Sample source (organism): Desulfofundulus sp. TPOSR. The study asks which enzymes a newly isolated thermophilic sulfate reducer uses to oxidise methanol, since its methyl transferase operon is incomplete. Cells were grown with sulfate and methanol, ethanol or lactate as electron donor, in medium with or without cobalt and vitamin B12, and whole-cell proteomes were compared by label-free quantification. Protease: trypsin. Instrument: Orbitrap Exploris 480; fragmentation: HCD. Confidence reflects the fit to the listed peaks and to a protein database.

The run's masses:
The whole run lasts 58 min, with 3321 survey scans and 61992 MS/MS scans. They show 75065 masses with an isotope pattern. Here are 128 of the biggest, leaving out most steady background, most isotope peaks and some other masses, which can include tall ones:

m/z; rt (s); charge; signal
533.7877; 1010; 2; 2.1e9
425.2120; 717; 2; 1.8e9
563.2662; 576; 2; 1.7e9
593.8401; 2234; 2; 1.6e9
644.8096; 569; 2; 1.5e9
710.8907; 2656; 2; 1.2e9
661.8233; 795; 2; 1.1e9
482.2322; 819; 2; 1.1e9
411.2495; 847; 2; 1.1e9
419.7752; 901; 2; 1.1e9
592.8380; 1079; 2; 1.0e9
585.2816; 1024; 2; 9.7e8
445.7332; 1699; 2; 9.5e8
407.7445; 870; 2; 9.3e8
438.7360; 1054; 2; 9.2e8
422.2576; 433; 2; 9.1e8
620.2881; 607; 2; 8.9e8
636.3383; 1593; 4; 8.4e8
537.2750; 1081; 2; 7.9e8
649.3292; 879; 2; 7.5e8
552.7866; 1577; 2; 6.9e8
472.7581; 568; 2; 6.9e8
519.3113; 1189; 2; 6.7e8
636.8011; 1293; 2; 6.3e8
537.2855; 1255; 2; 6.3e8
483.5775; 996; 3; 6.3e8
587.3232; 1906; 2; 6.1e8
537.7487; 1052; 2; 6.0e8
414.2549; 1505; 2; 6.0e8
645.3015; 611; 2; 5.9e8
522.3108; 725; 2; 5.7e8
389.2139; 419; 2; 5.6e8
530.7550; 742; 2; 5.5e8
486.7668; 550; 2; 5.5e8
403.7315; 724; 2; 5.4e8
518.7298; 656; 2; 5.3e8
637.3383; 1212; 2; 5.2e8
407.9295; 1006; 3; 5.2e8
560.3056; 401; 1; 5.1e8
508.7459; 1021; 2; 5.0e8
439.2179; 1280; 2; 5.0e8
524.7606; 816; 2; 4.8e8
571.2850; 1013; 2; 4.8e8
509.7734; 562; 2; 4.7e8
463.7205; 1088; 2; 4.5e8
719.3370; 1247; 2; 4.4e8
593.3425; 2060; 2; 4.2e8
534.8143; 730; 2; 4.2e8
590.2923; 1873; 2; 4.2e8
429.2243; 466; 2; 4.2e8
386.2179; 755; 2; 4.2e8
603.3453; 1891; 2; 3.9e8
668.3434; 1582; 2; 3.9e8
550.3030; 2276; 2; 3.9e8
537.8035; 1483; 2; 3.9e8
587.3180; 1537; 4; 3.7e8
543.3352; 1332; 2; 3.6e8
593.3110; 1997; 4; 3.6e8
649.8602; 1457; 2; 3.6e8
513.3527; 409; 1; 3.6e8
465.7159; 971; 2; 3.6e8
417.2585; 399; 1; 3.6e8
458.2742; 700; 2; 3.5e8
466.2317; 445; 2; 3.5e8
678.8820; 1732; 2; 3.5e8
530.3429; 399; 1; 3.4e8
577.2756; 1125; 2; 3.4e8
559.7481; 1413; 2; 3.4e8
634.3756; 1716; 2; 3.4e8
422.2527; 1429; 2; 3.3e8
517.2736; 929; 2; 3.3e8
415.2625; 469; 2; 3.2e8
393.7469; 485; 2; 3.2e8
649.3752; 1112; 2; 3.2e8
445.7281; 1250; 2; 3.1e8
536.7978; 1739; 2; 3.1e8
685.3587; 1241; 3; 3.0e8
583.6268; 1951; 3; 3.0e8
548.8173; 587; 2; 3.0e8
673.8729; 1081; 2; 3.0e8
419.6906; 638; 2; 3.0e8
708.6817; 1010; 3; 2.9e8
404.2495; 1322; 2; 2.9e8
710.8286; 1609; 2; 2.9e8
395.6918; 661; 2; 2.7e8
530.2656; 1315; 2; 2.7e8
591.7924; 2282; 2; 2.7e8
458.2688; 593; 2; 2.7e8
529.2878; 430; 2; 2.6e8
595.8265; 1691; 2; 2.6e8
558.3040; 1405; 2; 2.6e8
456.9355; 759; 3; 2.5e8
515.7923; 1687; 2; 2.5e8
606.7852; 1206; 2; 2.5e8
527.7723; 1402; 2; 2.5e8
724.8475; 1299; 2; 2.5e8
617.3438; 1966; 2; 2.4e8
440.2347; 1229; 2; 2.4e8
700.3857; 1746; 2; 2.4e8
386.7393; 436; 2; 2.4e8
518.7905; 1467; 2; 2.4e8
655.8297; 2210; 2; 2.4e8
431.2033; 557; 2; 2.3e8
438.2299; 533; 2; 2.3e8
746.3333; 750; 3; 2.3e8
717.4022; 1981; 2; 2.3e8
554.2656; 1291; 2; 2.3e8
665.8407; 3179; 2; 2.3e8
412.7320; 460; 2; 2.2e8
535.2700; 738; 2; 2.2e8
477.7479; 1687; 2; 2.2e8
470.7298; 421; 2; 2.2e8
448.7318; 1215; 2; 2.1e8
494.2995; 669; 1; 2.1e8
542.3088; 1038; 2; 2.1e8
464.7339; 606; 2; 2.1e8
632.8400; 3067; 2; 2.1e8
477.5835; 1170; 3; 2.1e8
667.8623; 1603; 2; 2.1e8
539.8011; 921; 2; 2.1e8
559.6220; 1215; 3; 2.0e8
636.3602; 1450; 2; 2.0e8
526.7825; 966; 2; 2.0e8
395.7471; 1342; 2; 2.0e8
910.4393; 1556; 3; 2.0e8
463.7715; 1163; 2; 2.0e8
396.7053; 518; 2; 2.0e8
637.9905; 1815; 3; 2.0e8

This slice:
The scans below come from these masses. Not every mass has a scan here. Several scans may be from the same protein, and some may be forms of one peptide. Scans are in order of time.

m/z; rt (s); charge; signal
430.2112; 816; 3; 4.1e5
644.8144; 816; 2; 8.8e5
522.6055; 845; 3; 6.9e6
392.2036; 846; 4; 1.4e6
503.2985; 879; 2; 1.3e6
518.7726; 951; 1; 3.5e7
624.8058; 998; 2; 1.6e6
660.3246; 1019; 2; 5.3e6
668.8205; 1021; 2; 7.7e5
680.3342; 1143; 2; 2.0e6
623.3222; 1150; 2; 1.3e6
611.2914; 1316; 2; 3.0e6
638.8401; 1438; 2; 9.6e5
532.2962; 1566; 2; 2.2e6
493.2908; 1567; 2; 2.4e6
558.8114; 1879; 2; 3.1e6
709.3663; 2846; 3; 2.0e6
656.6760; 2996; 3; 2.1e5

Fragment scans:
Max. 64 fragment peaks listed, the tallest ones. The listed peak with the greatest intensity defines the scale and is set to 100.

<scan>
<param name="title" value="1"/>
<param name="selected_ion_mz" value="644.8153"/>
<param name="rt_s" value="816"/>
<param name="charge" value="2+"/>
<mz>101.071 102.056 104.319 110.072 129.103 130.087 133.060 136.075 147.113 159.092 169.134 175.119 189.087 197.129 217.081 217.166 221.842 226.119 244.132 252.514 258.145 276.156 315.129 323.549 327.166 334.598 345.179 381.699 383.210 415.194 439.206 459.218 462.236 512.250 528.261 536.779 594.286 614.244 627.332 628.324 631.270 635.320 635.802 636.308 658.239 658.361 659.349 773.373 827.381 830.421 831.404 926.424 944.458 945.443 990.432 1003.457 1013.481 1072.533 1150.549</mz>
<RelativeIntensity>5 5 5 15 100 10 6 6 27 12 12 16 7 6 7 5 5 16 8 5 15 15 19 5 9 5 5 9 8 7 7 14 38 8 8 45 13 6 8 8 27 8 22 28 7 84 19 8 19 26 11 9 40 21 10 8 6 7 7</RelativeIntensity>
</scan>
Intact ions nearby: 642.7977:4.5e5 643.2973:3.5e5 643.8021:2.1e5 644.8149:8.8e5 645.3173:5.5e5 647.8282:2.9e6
Potential peptides:
1) TDKNGDPVWEK: very high, 99%
Protein: PQQ-binding-like beta-propeller repeat protein (GFC01_06495, A0A6N7IQU8, Desulfofundulus thermobenzoicus)
What each peak is: 129.103 [y1-H2O], 658.361 [y5], 536.779 [y9²⁺], 944.458 [y8], 462.236 [y3], 636.308 [precursor-NH3²⁺], 631.270 [b6], 147.113 [y1], 830.421 [y7], 635.802 [precursor-H2O²⁺], 827.381 [b8], 276.156 [y2], 258.145 [y2-H2O], 459.218 [b4], 594.286 [y10²⁺], 169.134 [int. PV-CO], 159.092 [imm. W], 130.087 [y1-NH3], 327.166 [b3-H2O], 926.424 [y8-H2O], 244.132 [int. DK], 528.261 [y9-NH3²⁺], 773.373 [y6], 512.250 [int. PVWE], 383.210 [int. PVW], 1072.533 [y9], 415.194 [int. DKNG], 217.081 [b2], 189.087 [a2], 197.129 [int. PV], 1013.481 [b9], 614.244 [b6-NH3], 345.179 [b3], 102.056 [imm. E]

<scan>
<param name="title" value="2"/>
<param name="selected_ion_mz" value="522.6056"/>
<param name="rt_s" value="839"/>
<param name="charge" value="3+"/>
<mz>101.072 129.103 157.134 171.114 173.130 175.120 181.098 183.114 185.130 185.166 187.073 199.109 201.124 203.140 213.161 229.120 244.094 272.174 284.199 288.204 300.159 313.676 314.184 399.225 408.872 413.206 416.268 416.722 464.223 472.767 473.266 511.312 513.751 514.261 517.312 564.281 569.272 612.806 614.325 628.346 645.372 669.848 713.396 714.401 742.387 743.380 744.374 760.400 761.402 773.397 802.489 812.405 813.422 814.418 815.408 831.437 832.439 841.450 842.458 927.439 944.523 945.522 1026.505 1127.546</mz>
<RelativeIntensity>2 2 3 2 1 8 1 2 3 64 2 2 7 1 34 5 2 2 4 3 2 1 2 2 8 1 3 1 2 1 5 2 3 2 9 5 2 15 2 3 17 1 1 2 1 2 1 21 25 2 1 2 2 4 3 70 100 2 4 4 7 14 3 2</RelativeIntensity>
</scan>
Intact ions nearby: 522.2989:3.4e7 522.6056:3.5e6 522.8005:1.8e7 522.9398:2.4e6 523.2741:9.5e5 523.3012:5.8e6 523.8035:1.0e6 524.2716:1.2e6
Potential peptides:
1) EVLPTVDADDKAHR: high, 90%
Protein: Glutaryl-CoA dehydrogenase (Non-decarboxylating) (SAMN02745219_00003, A0A1M6A4N6, Desulfofundulus thermosubterraneus)
What each peak is: 612.806 [y11²⁺], 175.120 [y1], 408.872 [y11³⁺], 201.124 [a2], 229.120 [b2], 564.281 [y10²⁺], 927.439 [y8], 513.751 [y9²⁺], 1026.505 [y9], 464.223 [y8²⁺], 812.405 [y7], 511.312 [y4], 1127.546 [y10], 313.676 [y5²⁺]

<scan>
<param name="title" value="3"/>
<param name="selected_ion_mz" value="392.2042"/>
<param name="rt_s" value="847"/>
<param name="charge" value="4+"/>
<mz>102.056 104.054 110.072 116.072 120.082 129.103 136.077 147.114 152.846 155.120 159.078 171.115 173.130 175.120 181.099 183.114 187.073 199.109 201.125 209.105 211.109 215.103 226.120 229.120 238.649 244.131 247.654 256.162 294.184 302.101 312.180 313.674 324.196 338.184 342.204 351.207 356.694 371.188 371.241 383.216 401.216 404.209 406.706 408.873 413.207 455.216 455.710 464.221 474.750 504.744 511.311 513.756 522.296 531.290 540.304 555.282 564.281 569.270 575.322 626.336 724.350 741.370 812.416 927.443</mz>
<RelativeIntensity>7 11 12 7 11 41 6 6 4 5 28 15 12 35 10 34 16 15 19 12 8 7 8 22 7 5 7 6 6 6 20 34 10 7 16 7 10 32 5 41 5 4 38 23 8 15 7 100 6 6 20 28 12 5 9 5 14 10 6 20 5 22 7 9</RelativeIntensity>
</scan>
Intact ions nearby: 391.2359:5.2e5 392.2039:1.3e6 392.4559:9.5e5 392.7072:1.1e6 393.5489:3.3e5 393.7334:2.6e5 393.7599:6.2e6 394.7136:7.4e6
The same neutral mass as scan 2, in a different charge state and at about the same time. Recurring here: that scan's y4, y5²⁺, y7, y8, y8²⁺, y9²⁺, y10²⁺ and y11³⁺.
Potential peptides:
1) EVLPTVDADDKAHR: very high, 99%
Protein: Glutaryl-CoA dehydrogenase (Non-decarboxylating) (SAMN02745219_00003, A0A1M6A4N6, Desulfofundulus thermosubterraneus)
What each peak is: 464.221 [y8²⁺], 383.216 [y3], 406.706 [y7²⁺], 175.120 [y1], 313.674 [y5²⁺], 371.188 [y6²⁺], 513.756 [y9²⁺], 159.078 [int. DA-CO], 408.873 [y11³⁺], 741.370 [y6], 229.120 [b2], 511.311 [y4], 626.336 [y5], 312.180 [y2], 201.125 [a2], 342.204 [b3], 187.073 [int. DA], 199.109 [int. PT], 455.216 [y8-H2O²⁺], 171.115 [int. PT-CO], 564.281 [y10²⁺], 522.296 [b5-H2O], 209.105 [int. AH], 110.072 [imm. H], 181.099 [int. PT-H2O], 324.196 [b3-H2O], 927.443 [y8], 540.304 [b5], 211.109 [b2-H2O], 413.207 [int. PTVD], 812.416 [y7], 215.103 [int. VD], 102.056 [a1], 455.710 [y8-NH3²⁺], 256.162 [y4²⁺], 504.744 [y9-H2O²⁺], 302.101 [int. DAD], 244.131 [int. DK], 724.350 [y6-NH3]

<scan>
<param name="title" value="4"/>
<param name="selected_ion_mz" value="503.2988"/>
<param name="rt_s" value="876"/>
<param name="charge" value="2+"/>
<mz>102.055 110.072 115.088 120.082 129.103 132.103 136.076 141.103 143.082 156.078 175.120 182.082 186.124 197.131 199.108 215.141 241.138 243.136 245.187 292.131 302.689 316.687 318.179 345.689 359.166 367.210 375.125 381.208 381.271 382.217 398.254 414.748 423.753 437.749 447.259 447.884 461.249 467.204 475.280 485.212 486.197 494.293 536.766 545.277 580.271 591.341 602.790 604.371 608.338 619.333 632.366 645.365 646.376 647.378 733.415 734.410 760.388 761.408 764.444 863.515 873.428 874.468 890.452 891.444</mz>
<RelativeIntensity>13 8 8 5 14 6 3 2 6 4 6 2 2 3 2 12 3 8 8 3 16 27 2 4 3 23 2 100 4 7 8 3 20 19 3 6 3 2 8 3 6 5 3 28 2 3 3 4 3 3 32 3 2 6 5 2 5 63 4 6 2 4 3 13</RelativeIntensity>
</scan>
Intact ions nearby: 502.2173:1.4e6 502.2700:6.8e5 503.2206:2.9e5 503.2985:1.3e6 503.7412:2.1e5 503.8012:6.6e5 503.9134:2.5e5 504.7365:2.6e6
Potential peptides:
1) AAVRPHEIL: very high, 99%
Protein: Signal recognition particle protein (ffh, A0A1M6KU80, Desulfofundulus thermosubterraneus)
What each peak is: 381.208 [b7²⁺], 761.408 [b7], 632.366 [b6], 316.687 [b6²⁺], 437.749 [b8²⁺], 102.055 [imm. E], 215.141 [int. EI-CO], 245.187 [y2], 110.072 [imm. H], 243.136 [int. EI], 398.254 [b4], 115.088 [a2], 863.515 [y7], 143.082 [b2], 132.103 [y1], 733.415 [a7], 494.293 [precursor-H2O²⁺], 604.371 [a6], 764.444 [y6], 608.338 [y5]

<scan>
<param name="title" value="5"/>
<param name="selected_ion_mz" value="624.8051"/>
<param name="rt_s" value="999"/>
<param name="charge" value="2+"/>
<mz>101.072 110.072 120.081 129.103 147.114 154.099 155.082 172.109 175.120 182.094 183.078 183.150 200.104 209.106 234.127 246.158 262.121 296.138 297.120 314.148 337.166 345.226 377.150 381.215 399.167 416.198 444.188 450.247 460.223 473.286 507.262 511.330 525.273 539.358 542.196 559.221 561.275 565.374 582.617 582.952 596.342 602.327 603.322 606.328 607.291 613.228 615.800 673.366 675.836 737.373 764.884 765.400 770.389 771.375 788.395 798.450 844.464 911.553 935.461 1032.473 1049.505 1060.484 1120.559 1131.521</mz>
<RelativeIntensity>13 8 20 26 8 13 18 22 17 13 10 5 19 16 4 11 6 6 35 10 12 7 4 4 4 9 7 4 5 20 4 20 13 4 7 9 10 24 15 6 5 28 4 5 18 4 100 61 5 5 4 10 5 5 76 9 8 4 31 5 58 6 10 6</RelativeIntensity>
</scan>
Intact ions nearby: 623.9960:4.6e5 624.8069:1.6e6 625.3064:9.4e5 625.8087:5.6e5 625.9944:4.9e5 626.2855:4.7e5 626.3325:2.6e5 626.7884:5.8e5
Potential peptides:
1) QANFDAEQVAR: very high, 99%
Protein: Signal recognition particle protein (ffh, A0A1M6KU80, Desulfofundulus thermosubterraneus)
What each peak is: 615.800 [precursor-H2O²⁺], 788.395 [y7], 673.366 [y6], 1049.505 [y9], 297.120 [b3-NH3], 935.461 [y8], 602.327 [y5], 172.109 [a2], 473.286 [y4], 120.081 [imm. F], 200.104 [b2], 175.120 [y1], 101.072 [a1], 182.094 [b2-H2O], 246.158 [y2], 183.078 [b2-NH3], 314.148 [b3], 559.221 [b5-NH3], 444.188 [b4-NH3], 345.226 [y3], 262.121 [int. NF], 296.138 [b3-H2O], 1032.473 [y9-NH3], 770.389 [y7-H2O], 771.375 [y7-NH3], 234.127 [int. NF-CO], 377.150 [int. NFD]

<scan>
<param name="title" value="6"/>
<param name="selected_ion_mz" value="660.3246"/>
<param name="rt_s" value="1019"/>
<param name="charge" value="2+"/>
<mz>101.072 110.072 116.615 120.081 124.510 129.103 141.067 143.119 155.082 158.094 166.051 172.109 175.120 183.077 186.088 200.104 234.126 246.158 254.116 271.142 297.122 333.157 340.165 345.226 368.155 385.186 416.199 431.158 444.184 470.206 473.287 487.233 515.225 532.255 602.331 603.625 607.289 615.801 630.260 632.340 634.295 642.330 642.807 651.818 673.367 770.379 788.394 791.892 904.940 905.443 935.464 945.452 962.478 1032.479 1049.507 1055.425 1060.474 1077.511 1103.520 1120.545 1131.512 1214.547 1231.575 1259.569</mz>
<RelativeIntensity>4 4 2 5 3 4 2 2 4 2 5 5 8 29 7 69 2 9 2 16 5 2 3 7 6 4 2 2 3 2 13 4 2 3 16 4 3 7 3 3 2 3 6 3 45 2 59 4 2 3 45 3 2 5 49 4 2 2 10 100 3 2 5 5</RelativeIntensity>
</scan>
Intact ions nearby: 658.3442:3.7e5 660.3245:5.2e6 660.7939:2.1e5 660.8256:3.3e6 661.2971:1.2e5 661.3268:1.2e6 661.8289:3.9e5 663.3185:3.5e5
Against scan 5, this peptide measures about 71.04 Da heavier. Recurring here: that scan's y2, y3, y4, y5, y6, y7, y8 and y9. Moved by the same mass: scan 5's b2 to 271.142 (b3 here), b3 to 385.186 (b4 here).
Potential peptides:
1) AQANFDAEQVAR: very high, 99%
Protein: Signal recognition particle protein (ffh, A0A1M6KU80, Desulfofundulus thermosubterraneus)
What each peak is: 1120.545 [y10], 200.104 [b2], 788.394 [y7], 1049.507 [y9], 673.367 [y6], 935.464 [y8], 183.077 [b2-NH3], 271.142 [b3], 602.331 [y5], 473.287 [y4], 1103.520 [y10-NH3], 246.158 [y2], 175.120 [y1], 186.088 [int. AN], 345.226 [y3], 615.801 [y11-H2O²⁺], 368.155 [b4-NH3], 1032.479 [y9-NH3], 172.109 [a2], 120.081 [imm. F], 1231.575 [y11-NH3], 385.186 [b4], 101.072 [imm. Q], 532.255 [b5], 651.818 [precursor-NH3²⁺], 630.260 [b6-NH3], 515.225 [b5-NH3], 770.379 [y7-H2O], 333.157 [int. ANF], 158.094 [y1-NH3], 254.116 [b3-NH3]

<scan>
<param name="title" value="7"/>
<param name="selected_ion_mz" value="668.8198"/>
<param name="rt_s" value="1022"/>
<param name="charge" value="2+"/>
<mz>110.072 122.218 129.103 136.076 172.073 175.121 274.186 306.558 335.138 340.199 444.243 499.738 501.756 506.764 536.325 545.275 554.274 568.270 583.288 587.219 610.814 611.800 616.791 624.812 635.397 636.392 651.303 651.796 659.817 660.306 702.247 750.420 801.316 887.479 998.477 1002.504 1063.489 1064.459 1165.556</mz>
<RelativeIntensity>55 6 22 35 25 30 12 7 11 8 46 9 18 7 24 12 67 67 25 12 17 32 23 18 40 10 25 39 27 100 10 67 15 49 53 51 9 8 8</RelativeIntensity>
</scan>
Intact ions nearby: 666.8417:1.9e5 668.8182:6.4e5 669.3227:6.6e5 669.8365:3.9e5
Potential peptides:
1) NGYDHDVYVVR: very high, 99%
Protein: PQQ-binding-like beta-propeller repeat protein (GFC01_06495, A0A6N7IQU8, Desulfofundulus thermobenzoicus)
What each peak is: 660.306 [precursor-NH3²⁺], 750.420 [y6], 110.072 [imm. H], 1002.504 [y8], 887.479 [y7], 444.243 [y7²⁺], 635.397 [y5], 136.076 [imm. Y], 611.800 [y10²⁺], 175.121 [y1], 659.817 [precursor-H2O²⁺], 172.073 [b2], 583.288 [y9²⁺], 536.325 [y4], 501.756 [y8²⁺], 801.316 [b7], 274.186 [y2], 587.219 [b5], 335.138 [b3], 702.247 [b6], 1165.556 [y9]

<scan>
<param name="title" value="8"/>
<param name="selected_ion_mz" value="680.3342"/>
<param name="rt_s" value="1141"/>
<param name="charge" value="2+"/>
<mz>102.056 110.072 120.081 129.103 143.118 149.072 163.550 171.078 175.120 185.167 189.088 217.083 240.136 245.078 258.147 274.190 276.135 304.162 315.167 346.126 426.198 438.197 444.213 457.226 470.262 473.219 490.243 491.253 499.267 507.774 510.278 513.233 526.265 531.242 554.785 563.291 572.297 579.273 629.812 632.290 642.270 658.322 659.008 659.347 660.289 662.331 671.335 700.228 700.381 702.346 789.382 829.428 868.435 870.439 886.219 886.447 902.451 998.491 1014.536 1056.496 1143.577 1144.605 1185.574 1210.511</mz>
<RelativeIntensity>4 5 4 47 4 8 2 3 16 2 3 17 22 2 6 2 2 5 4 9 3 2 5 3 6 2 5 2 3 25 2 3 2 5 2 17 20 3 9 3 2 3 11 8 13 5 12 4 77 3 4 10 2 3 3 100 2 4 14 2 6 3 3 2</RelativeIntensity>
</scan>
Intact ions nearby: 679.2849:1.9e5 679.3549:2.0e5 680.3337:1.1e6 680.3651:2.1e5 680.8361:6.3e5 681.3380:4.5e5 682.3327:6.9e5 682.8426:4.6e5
Potential peptides:
1) TDEKGEPLWER: very high, 99%
Protein: PQQ-binding-like beta-propeller repeat protein (GFC01_06495, A0A6N7IQU8, Desulfofundulus thermobenzoicus)
What each peak is: 886.447 [y7], 700.381 [y5], 507.774 [y8²⁺], 240.136 [int. EK-H2O], 572.297 [y9²⁺], 217.083 [b2], 563.291 [y9-H2O²⁺], 175.120 [y1], 1014.536 [y8], 660.289 [b6], 671.335 [precursor-H2O²⁺], 829.428 [y6], 629.812 [y10²⁺], 346.126 [b3], 1143.577 [y9], 258.147 [int. EK], 531.242 [b5], 304.162 [y2], 490.243 [y3], 444.213 [int. EKGE], 102.056 [imm. E], 315.167 [int. EKG], 513.233 [b5-H2O], 499.267 [y8-NH3²⁺], 189.088 [a2], 632.290 [a6], 473.219 [y3-NH3], 1056.496 [b9], 245.078 [int. DE], 868.435 [y7-H2O], 642.270 [b6-H2O], 526.265 [int. EPLW]

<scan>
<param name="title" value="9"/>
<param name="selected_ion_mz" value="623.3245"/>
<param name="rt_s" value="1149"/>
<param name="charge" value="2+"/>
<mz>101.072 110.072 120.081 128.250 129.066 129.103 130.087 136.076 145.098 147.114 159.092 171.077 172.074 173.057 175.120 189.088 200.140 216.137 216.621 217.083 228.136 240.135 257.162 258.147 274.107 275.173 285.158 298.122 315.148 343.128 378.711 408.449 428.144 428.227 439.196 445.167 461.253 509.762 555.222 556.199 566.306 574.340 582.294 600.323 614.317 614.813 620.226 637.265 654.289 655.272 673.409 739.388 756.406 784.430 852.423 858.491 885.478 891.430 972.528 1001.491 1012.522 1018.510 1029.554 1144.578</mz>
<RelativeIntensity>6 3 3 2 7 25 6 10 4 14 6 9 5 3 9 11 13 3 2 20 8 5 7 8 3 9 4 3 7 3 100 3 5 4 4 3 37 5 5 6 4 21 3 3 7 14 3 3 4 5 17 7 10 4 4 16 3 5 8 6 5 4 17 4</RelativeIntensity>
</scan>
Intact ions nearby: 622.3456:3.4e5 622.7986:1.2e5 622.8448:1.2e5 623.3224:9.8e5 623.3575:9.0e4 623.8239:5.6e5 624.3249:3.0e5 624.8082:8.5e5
Potential peptides:
1) TDGNGQVIWQK: high, 90%
Protein: PQQ-binding-like beta-propeller repeat protein (GFC01_06495, A0A6N7IQU8, Desulfofundulus thermobenzoicus)
What each peak is: 461.253 [y3], 129.103 [y1-H2O], 574.340 [y4], 217.083 [b2], 1029.554 [y9], 673.409 [y5], 858.491 [y7], 147.114 [y1], 614.813 [precursor-NH3²⁺], 200.140 [int. QV-CO], 189.088 [a2], 275.173 [y2], 258.147 [y2-NH3], 228.136 [int. QV], 972.528 [y8], 614.317 [precursor-H2O²⁺], 257.162 [y2-H2O], 315.148 [int. WQ], 159.092 [imm. W], 556.199 [b6-NH3], 130.087 [y1-NH3], 101.072 [imm. Q], 1012.522 [y9-NH3], 172.074 [int. GN], 428.144 [b5-NH3], 655.272 [b7-NH3], 555.222 [b6-H2O], 784.430 [y6-NH3], 1144.578 [y10], 285.158 [int. GQV], 654.289 [b7-H2O], 274.107 [b3], 173.057 [int. DG], 445.167 [b5]

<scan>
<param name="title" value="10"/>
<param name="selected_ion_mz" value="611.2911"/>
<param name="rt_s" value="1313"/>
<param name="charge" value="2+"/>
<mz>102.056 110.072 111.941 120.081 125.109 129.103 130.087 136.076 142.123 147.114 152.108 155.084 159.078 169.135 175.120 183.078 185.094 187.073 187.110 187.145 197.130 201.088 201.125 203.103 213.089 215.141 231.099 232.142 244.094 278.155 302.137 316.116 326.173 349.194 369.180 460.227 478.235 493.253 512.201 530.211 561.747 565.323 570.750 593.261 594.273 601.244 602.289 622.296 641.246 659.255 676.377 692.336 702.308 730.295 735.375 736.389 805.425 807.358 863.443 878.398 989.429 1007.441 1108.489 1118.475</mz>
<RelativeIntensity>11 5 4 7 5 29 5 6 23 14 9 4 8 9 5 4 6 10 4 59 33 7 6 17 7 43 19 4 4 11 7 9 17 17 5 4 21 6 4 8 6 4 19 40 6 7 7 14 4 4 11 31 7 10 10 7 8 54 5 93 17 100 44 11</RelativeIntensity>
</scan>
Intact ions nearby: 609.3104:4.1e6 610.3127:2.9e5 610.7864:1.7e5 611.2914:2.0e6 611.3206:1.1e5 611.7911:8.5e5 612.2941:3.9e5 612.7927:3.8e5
Potential peptides:
1) LTEADVDEAMK: very high, 99%
Protein: Signal recognition particle protein (ffh, A0A1M6KU80, Desulfofundulus thermosubterraneus)
What each peak is: 1007.441 [y9], 878.398 [y8], 187.145 [a2], 807.358 [y7], 1108.489 [y10], 215.141 [b2], 593.261 [y5], 197.130 [b2-H2O], 692.336 [y6], 129.103 [y1-H2O], 478.235 [y4], 231.099 [int. TE], 349.194 [y3], 989.429 [y9-H2O], 203.103 [int. TE-CO], 326.173 [b3-H2O], 147.114 [y1], 102.056 [imm. E], 278.155 [y2], 187.073 [int. AD], 316.116 [int. EAD], 159.078 [int. AD-CO], 213.089 [int. TE-H2O], 602.289 [precursor-H2O²⁺], 302.137 [int. TEA], 201.088 [int. EA], 130.087 [y1-NH3], 460.227 [y4-H2O], 183.078 [int. EA-H2O]

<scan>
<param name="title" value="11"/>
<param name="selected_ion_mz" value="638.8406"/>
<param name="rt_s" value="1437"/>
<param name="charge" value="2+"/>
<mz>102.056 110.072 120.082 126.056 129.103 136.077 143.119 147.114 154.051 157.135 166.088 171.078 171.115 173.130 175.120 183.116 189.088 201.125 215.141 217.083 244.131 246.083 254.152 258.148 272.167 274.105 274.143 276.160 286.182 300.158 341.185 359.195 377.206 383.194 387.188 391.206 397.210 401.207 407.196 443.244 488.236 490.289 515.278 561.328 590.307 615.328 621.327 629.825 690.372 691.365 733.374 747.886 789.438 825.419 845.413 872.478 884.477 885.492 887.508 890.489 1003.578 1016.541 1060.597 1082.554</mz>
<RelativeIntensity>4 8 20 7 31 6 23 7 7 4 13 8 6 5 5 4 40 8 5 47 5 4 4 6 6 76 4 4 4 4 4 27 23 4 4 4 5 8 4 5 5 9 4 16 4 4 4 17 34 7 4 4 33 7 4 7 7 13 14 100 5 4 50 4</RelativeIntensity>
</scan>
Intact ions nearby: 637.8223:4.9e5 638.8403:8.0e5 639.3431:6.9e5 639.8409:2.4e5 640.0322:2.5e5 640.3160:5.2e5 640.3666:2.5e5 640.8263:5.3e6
Potential peptides:
1) SEGITVEAITEK: very high, 99%
Protein: Glutaryl-CoA dehydrogenase (Non-decarboxylating) (SAMN02745219_00003, A0A1M6A4N6, Desulfofundulus thermosubterraneus)
What each peak is: 890.489 [y8], 274.105 [b3], 1060.597 [y10], 217.083 [b2], 189.088 [a2], 690.372 [y6], 789.438 [y7], 129.103 [y1-H2O], 359.195 [y3-H2O], 377.206 [y3], 143.119 [int. GI-CO], 561.328 [y5], 490.289 [y4], 401.207 [int. EGIT], 201.125 [int. TV], 147.114 [y1], 872.478 [y8-H2O], 171.115 [int. GI], 258.148 [y2-H2O], 173.130 [int. TV-CO], 215.141 [int. IT], 488.236 [b5], 1003.578 [y9], 102.056 [imm. E], 387.188 [b4], 300.158 [int. EGI], 276.160 [y2]

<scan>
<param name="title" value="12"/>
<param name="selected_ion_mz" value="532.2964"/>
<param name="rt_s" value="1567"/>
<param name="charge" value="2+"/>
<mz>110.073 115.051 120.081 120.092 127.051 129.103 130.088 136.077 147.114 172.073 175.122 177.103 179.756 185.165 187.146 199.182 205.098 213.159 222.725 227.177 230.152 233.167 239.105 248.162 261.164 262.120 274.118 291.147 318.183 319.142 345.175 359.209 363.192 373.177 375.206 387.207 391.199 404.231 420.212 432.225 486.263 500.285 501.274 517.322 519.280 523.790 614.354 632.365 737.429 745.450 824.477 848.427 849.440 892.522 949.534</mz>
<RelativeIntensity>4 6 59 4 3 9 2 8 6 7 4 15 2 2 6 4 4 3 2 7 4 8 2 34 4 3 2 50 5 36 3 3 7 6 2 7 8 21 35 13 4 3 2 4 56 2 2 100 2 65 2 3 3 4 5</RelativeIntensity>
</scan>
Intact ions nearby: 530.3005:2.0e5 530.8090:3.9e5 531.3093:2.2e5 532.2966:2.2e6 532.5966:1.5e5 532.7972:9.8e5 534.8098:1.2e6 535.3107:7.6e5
Potential peptides:
1) GGGFIIVGDTK: very high, 99%
Protein: PQQ-binding-like beta-propeller repeat protein (GFC01_06495, A0A6N7IQU8, Desulfofundulus thermobenzoicus)
What each peak is: 632.365 [y6], 745.450 [y7], 120.081 [imm. F], 519.280 [y5], 291.147 [a4], 319.142 [b4], 420.212 [y4], 248.162 [y2], 404.231 [a5], 177.103 [int. GF-CO], 432.225 [b5], 129.103 [y1-H2O], 233.167 [int. FI-CO], 227.177 [int. II], 172.073 [b3], 363.192 [y3], 373.177 [int. VGDT], 147.114 [y1], 115.051 [b2], 949.534 [y9], 318.183 [int. GFI], 261.164 [int. FI], 892.522 [y8], 230.152 [y2-H2O], 205.098 [int. GF], 199.182 [int. II-CO], 262.120 [int. GGF], 345.175 [y3-H2O], 213.159 [int. IV], 130.088 [y1-NH3], 614.354 [y6-H2O], 375.206 [int. GGFI], 501.274 [y5-H2O], 185.165 [int. IV-CO]

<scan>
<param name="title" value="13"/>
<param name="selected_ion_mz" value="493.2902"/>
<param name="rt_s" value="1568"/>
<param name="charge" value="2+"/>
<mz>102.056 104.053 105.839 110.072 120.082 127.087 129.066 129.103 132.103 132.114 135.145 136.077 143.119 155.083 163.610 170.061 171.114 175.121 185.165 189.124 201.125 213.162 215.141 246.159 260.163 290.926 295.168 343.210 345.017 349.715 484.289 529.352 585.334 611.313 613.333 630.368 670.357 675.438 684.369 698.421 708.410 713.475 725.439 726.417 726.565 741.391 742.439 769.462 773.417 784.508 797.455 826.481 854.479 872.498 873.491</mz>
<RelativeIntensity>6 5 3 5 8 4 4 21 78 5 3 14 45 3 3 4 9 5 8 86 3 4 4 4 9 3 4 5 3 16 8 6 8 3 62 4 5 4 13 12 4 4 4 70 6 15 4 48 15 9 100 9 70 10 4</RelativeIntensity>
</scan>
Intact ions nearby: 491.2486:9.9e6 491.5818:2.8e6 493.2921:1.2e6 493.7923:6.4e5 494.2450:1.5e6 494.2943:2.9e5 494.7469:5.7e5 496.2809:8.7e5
Potential peptides:
1) IVRDELAGL: very high, 99%
Protein: Signal recognition particle protein (ffh, A0A1M6KU80, Desulfofundulus thermosubterraneus)
What each peak is: 797.455 [b7], 189.124 [y2], 132.103 [y1], 726.417 [b6], 854.479 [b8], 613.333 [b5], 769.462 [a7], 773.417 [y7], 698.421 [a6], 872.498 [y8], 260.163 [y3], 826.481 [a8], 171.114 [y2-H2O], 585.334 [a5], 185.165 [a2], 484.289 [b4], 102.056 [imm. E], 129.066 [int. AG], 708.410 [b6-H2O], 213.162 [b2]

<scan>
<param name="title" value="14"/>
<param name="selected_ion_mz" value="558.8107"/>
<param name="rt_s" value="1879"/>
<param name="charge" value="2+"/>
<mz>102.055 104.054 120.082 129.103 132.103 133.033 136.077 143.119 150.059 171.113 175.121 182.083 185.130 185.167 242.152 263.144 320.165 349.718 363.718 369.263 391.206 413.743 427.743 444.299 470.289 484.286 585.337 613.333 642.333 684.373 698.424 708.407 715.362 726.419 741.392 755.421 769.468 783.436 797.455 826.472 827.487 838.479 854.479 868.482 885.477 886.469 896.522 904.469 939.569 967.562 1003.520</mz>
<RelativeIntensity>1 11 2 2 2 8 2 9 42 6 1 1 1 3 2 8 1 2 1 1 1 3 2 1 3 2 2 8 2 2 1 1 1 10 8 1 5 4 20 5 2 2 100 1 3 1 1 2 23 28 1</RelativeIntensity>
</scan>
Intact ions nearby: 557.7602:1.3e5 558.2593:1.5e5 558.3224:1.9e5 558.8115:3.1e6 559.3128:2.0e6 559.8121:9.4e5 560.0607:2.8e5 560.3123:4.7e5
Against scan 13, the neutral mass is about 131.04 Da heavier. The peaks in common include scan 13's b4, b5, b6, b7 and b8. Moved by the same mass: that scan's y1 to 263.144 (y2 here), y2 to 320.165 (y3 here), y3 to 391.206 (y4 here), y7 to 904.469 (y8 here), y8 to 1003.520 (y9 here).
Potential peptides:
1) IVRDELAGLM: very high, 99%
Protein: Signal recognition particle protein (ffh, A0A1M6KU80, Desulfofundulus thermosubterraneus)
What each peak is: 854.479 [b8], 150.059 [y1], 967.562 [b9], 939.569 [a9], 797.455 [b7], 104.054 [imm. M], 726.419 [b6], 143.119 [int. GL-CO], 263.144 [y2], 613.333 [b5], 171.113 [int. GL], 185.167 [a2], 242.152 [int. LAG], 904.469 [y8], 585.337 [a5], 484.286 [b4], 427.743 [b8²⁺], 320.165 [y3], 698.424 [a6], 102.055 [imm. E], 369.263 [b3], 1003.520 [y9], 391.206 [y4], 185.130 [int. LA], 708.407 [b6-H2O]

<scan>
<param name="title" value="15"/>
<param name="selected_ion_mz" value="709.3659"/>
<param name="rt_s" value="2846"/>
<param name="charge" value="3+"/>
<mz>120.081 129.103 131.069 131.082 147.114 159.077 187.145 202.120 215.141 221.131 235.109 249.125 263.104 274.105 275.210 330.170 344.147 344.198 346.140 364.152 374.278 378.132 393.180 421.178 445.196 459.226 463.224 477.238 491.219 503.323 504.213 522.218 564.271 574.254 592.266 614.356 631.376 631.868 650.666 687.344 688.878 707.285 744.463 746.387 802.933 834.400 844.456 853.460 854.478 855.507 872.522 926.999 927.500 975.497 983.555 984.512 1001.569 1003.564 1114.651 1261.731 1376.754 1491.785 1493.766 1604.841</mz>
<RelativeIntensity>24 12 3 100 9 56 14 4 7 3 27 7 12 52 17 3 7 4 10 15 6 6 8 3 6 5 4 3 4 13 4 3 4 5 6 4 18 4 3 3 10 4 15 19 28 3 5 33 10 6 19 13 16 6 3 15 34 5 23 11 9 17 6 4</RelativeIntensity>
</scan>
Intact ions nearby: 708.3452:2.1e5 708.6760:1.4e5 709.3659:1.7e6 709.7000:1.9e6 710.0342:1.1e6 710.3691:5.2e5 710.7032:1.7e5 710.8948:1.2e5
Potential peptides:
1) SADFTLDDFLEQLQEVKK: very high, 99%
Protein: Signal recognition particle protein (ffh, A0A1M6KU80, Desulfofundulus thermosubterraneus)
What each peak is: 131.082 [a2], 159.077 [b2], 274.105 [b3], 1001.569 [y8], 853.460 [y14²⁺], 802.933 [y13²⁺], 235.109 [int. DF-CO], 120.081 [imm. F], 1114.651 [y9], 872.522 [y7], 746.387 [y12²⁺], 631.376 [y5], 1491.785 [y12], 275.210 [y2], 927.500 [y15²⁺ M+1], 984.512 [y16²⁺], 744.463 [y6], 364.152 [int. DFT], 187.145 [int. TL-CO], 926.999 [y15²⁺], 503.323 [y4], 129.103 [y1-H2O], 263.104 [int. DF], 1261.731 [y10], 688.878 [y11²⁺], 346.140 [int. DFT-H2O], 1376.754 [y11], 147.114 [y1], 393.180 [a4], 249.125 [int. FT], 215.141 [int. TL], 344.147 [int. LDD], 374.278 [y3], 378.132 [int. DDF], 445.196 [int. TLDD], 975.497 [y16-H2O²⁺], 855.507 [y7-NH3], 844.456 [y14-H2O²⁺], 491.219 [int. LDDF], 1604.841 [y13], 614.356 [y5-NH3], 504.213 [b5-H2O], 221.131 [int. FT-CO], 983.555 [y8-H2O], 330.170 [int. TLD], 522.218 [b5], 421.178 [b4], 477.238 [int. DFTL]

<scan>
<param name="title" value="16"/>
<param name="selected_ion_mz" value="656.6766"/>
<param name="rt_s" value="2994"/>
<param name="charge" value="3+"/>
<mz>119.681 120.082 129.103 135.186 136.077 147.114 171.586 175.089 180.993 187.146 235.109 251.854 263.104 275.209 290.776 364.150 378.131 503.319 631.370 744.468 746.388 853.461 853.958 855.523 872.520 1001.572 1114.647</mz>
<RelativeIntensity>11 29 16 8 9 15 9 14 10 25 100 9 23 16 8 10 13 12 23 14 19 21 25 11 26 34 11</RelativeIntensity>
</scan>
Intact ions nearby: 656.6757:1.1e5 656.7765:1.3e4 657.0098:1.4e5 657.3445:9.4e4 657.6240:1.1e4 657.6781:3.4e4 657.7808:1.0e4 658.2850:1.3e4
Relative to scan 15, this peptide measures about 158.07 Da lighter. Recurring here: that scan's y4, y5, y6, y7, y8, y9, y12²⁺ and y14²⁺. Moved by the same mass: scan 15's b4 to 263.104 (b2 here), b5 to 364.150 (b3 here).
Potential peptides:
1) DFTLDDFLEQLQEVKK: very high, 99%
Protein: Signal recognition particle protein (ffh, A0A1M6KU80, Desulfofundulus thermosubterraneus)
What each peak is: 235.109 [a2], 1001.572 [y8], 120.082 [imm. F], 872.520 [y7], 853.958 [y14²⁺ M+1], 263.104 [b2], 631.370 [y5], 853.461 [y14²⁺], 746.388 [y12²⁺], 275.209 [y2], 129.103 [y1-H2O], 147.114 [y1], 744.468 [y6], 378.131 [int. DDF], 503.319 [y4], 1114.647 [y9], 364.150 [b3]

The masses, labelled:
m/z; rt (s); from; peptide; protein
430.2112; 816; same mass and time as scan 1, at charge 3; TDKNGDPVWEK; PQQ-binding-like beta-propeller repeat protein (A0A6N7IQU8)
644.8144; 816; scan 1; TDKNGDPVWEK; PQQ-binding-like beta-propeller repeat protein (A0A6N7IQU8)
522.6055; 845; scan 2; EVLPTVDADDKAHR; Glutaryl-CoA dehydrogenase (Non-decarboxylating) (A0A1M6A4N6)
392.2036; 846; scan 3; EVLPTVDADDKAHR; Glutaryl-CoA dehydrogenase (Non-decarboxylating) (A0A1M6A4N6)
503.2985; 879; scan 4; AAVRPHEIL; ffh
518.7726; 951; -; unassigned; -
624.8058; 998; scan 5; QANFDAEQVAR; ffh
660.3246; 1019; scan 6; AQANFDAEQVAR; ffh
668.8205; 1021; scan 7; NGYDHDVYVVR; PQQ-binding-like beta-propeller repeat protein (A0A6N7IQU8)
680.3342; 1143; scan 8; TDEKGEPLWER; PQQ-binding-like beta-propeller repeat protein (A0A6N7IQU8)
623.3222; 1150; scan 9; TDGNGQVIWQK; PQQ-binding-like beta-propeller repeat protein (A0A6N7IQU8)
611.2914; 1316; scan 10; LTEADVDEAMK; ffh
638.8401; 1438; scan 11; SEGITVEAITEK; Glutaryl-CoA dehydrogenase (Non-decarboxylating) (A0A1M6A4N6)
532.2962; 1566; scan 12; GGGFIIVGDTK; PQQ-binding-like beta-propeller repeat protein (A0A6N7IQU8)
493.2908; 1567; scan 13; IVRDELAGL; ffh
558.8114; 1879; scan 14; IVRDELAGLM; ffh
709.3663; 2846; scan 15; SADFTLDDFLEQLQEVKK; ffh
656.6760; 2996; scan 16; DFTLDDFLEQLQEVKK; ffh

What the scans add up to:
- Scans 1, 7, 8, 9 and 12: 5 peptides of PQQ-binding-like beta-propeller repeat protein (GFC01_06495, A0A6N7IQU8, Desulfofundulus thermobenzoicus). These scans cover residues 109-119, 122-143, 237-247 and 342-352 of its 441 residues.
- Scans 2, 3 and 11: 2 peptides of Glutaryl-CoA dehydrogenase (Non-decarboxylating) (SAMN02745219_00003, A0A1M6A4N6, Desulfofundulus thermosubterraneus). These scans cover residues 23-36 and 190-201 of its 387 residues.
- Scans 4, 5, 6, 10, 13, 14, 15 and 16: 8 peptides of Signal recognition particle protein (ffh, A0A1M6KU80, Desulfofundulus thermosubterraneus). These scans cover residues 14-24, 69-78, 201-209, 298-309 and 316-333 of its 447 residues.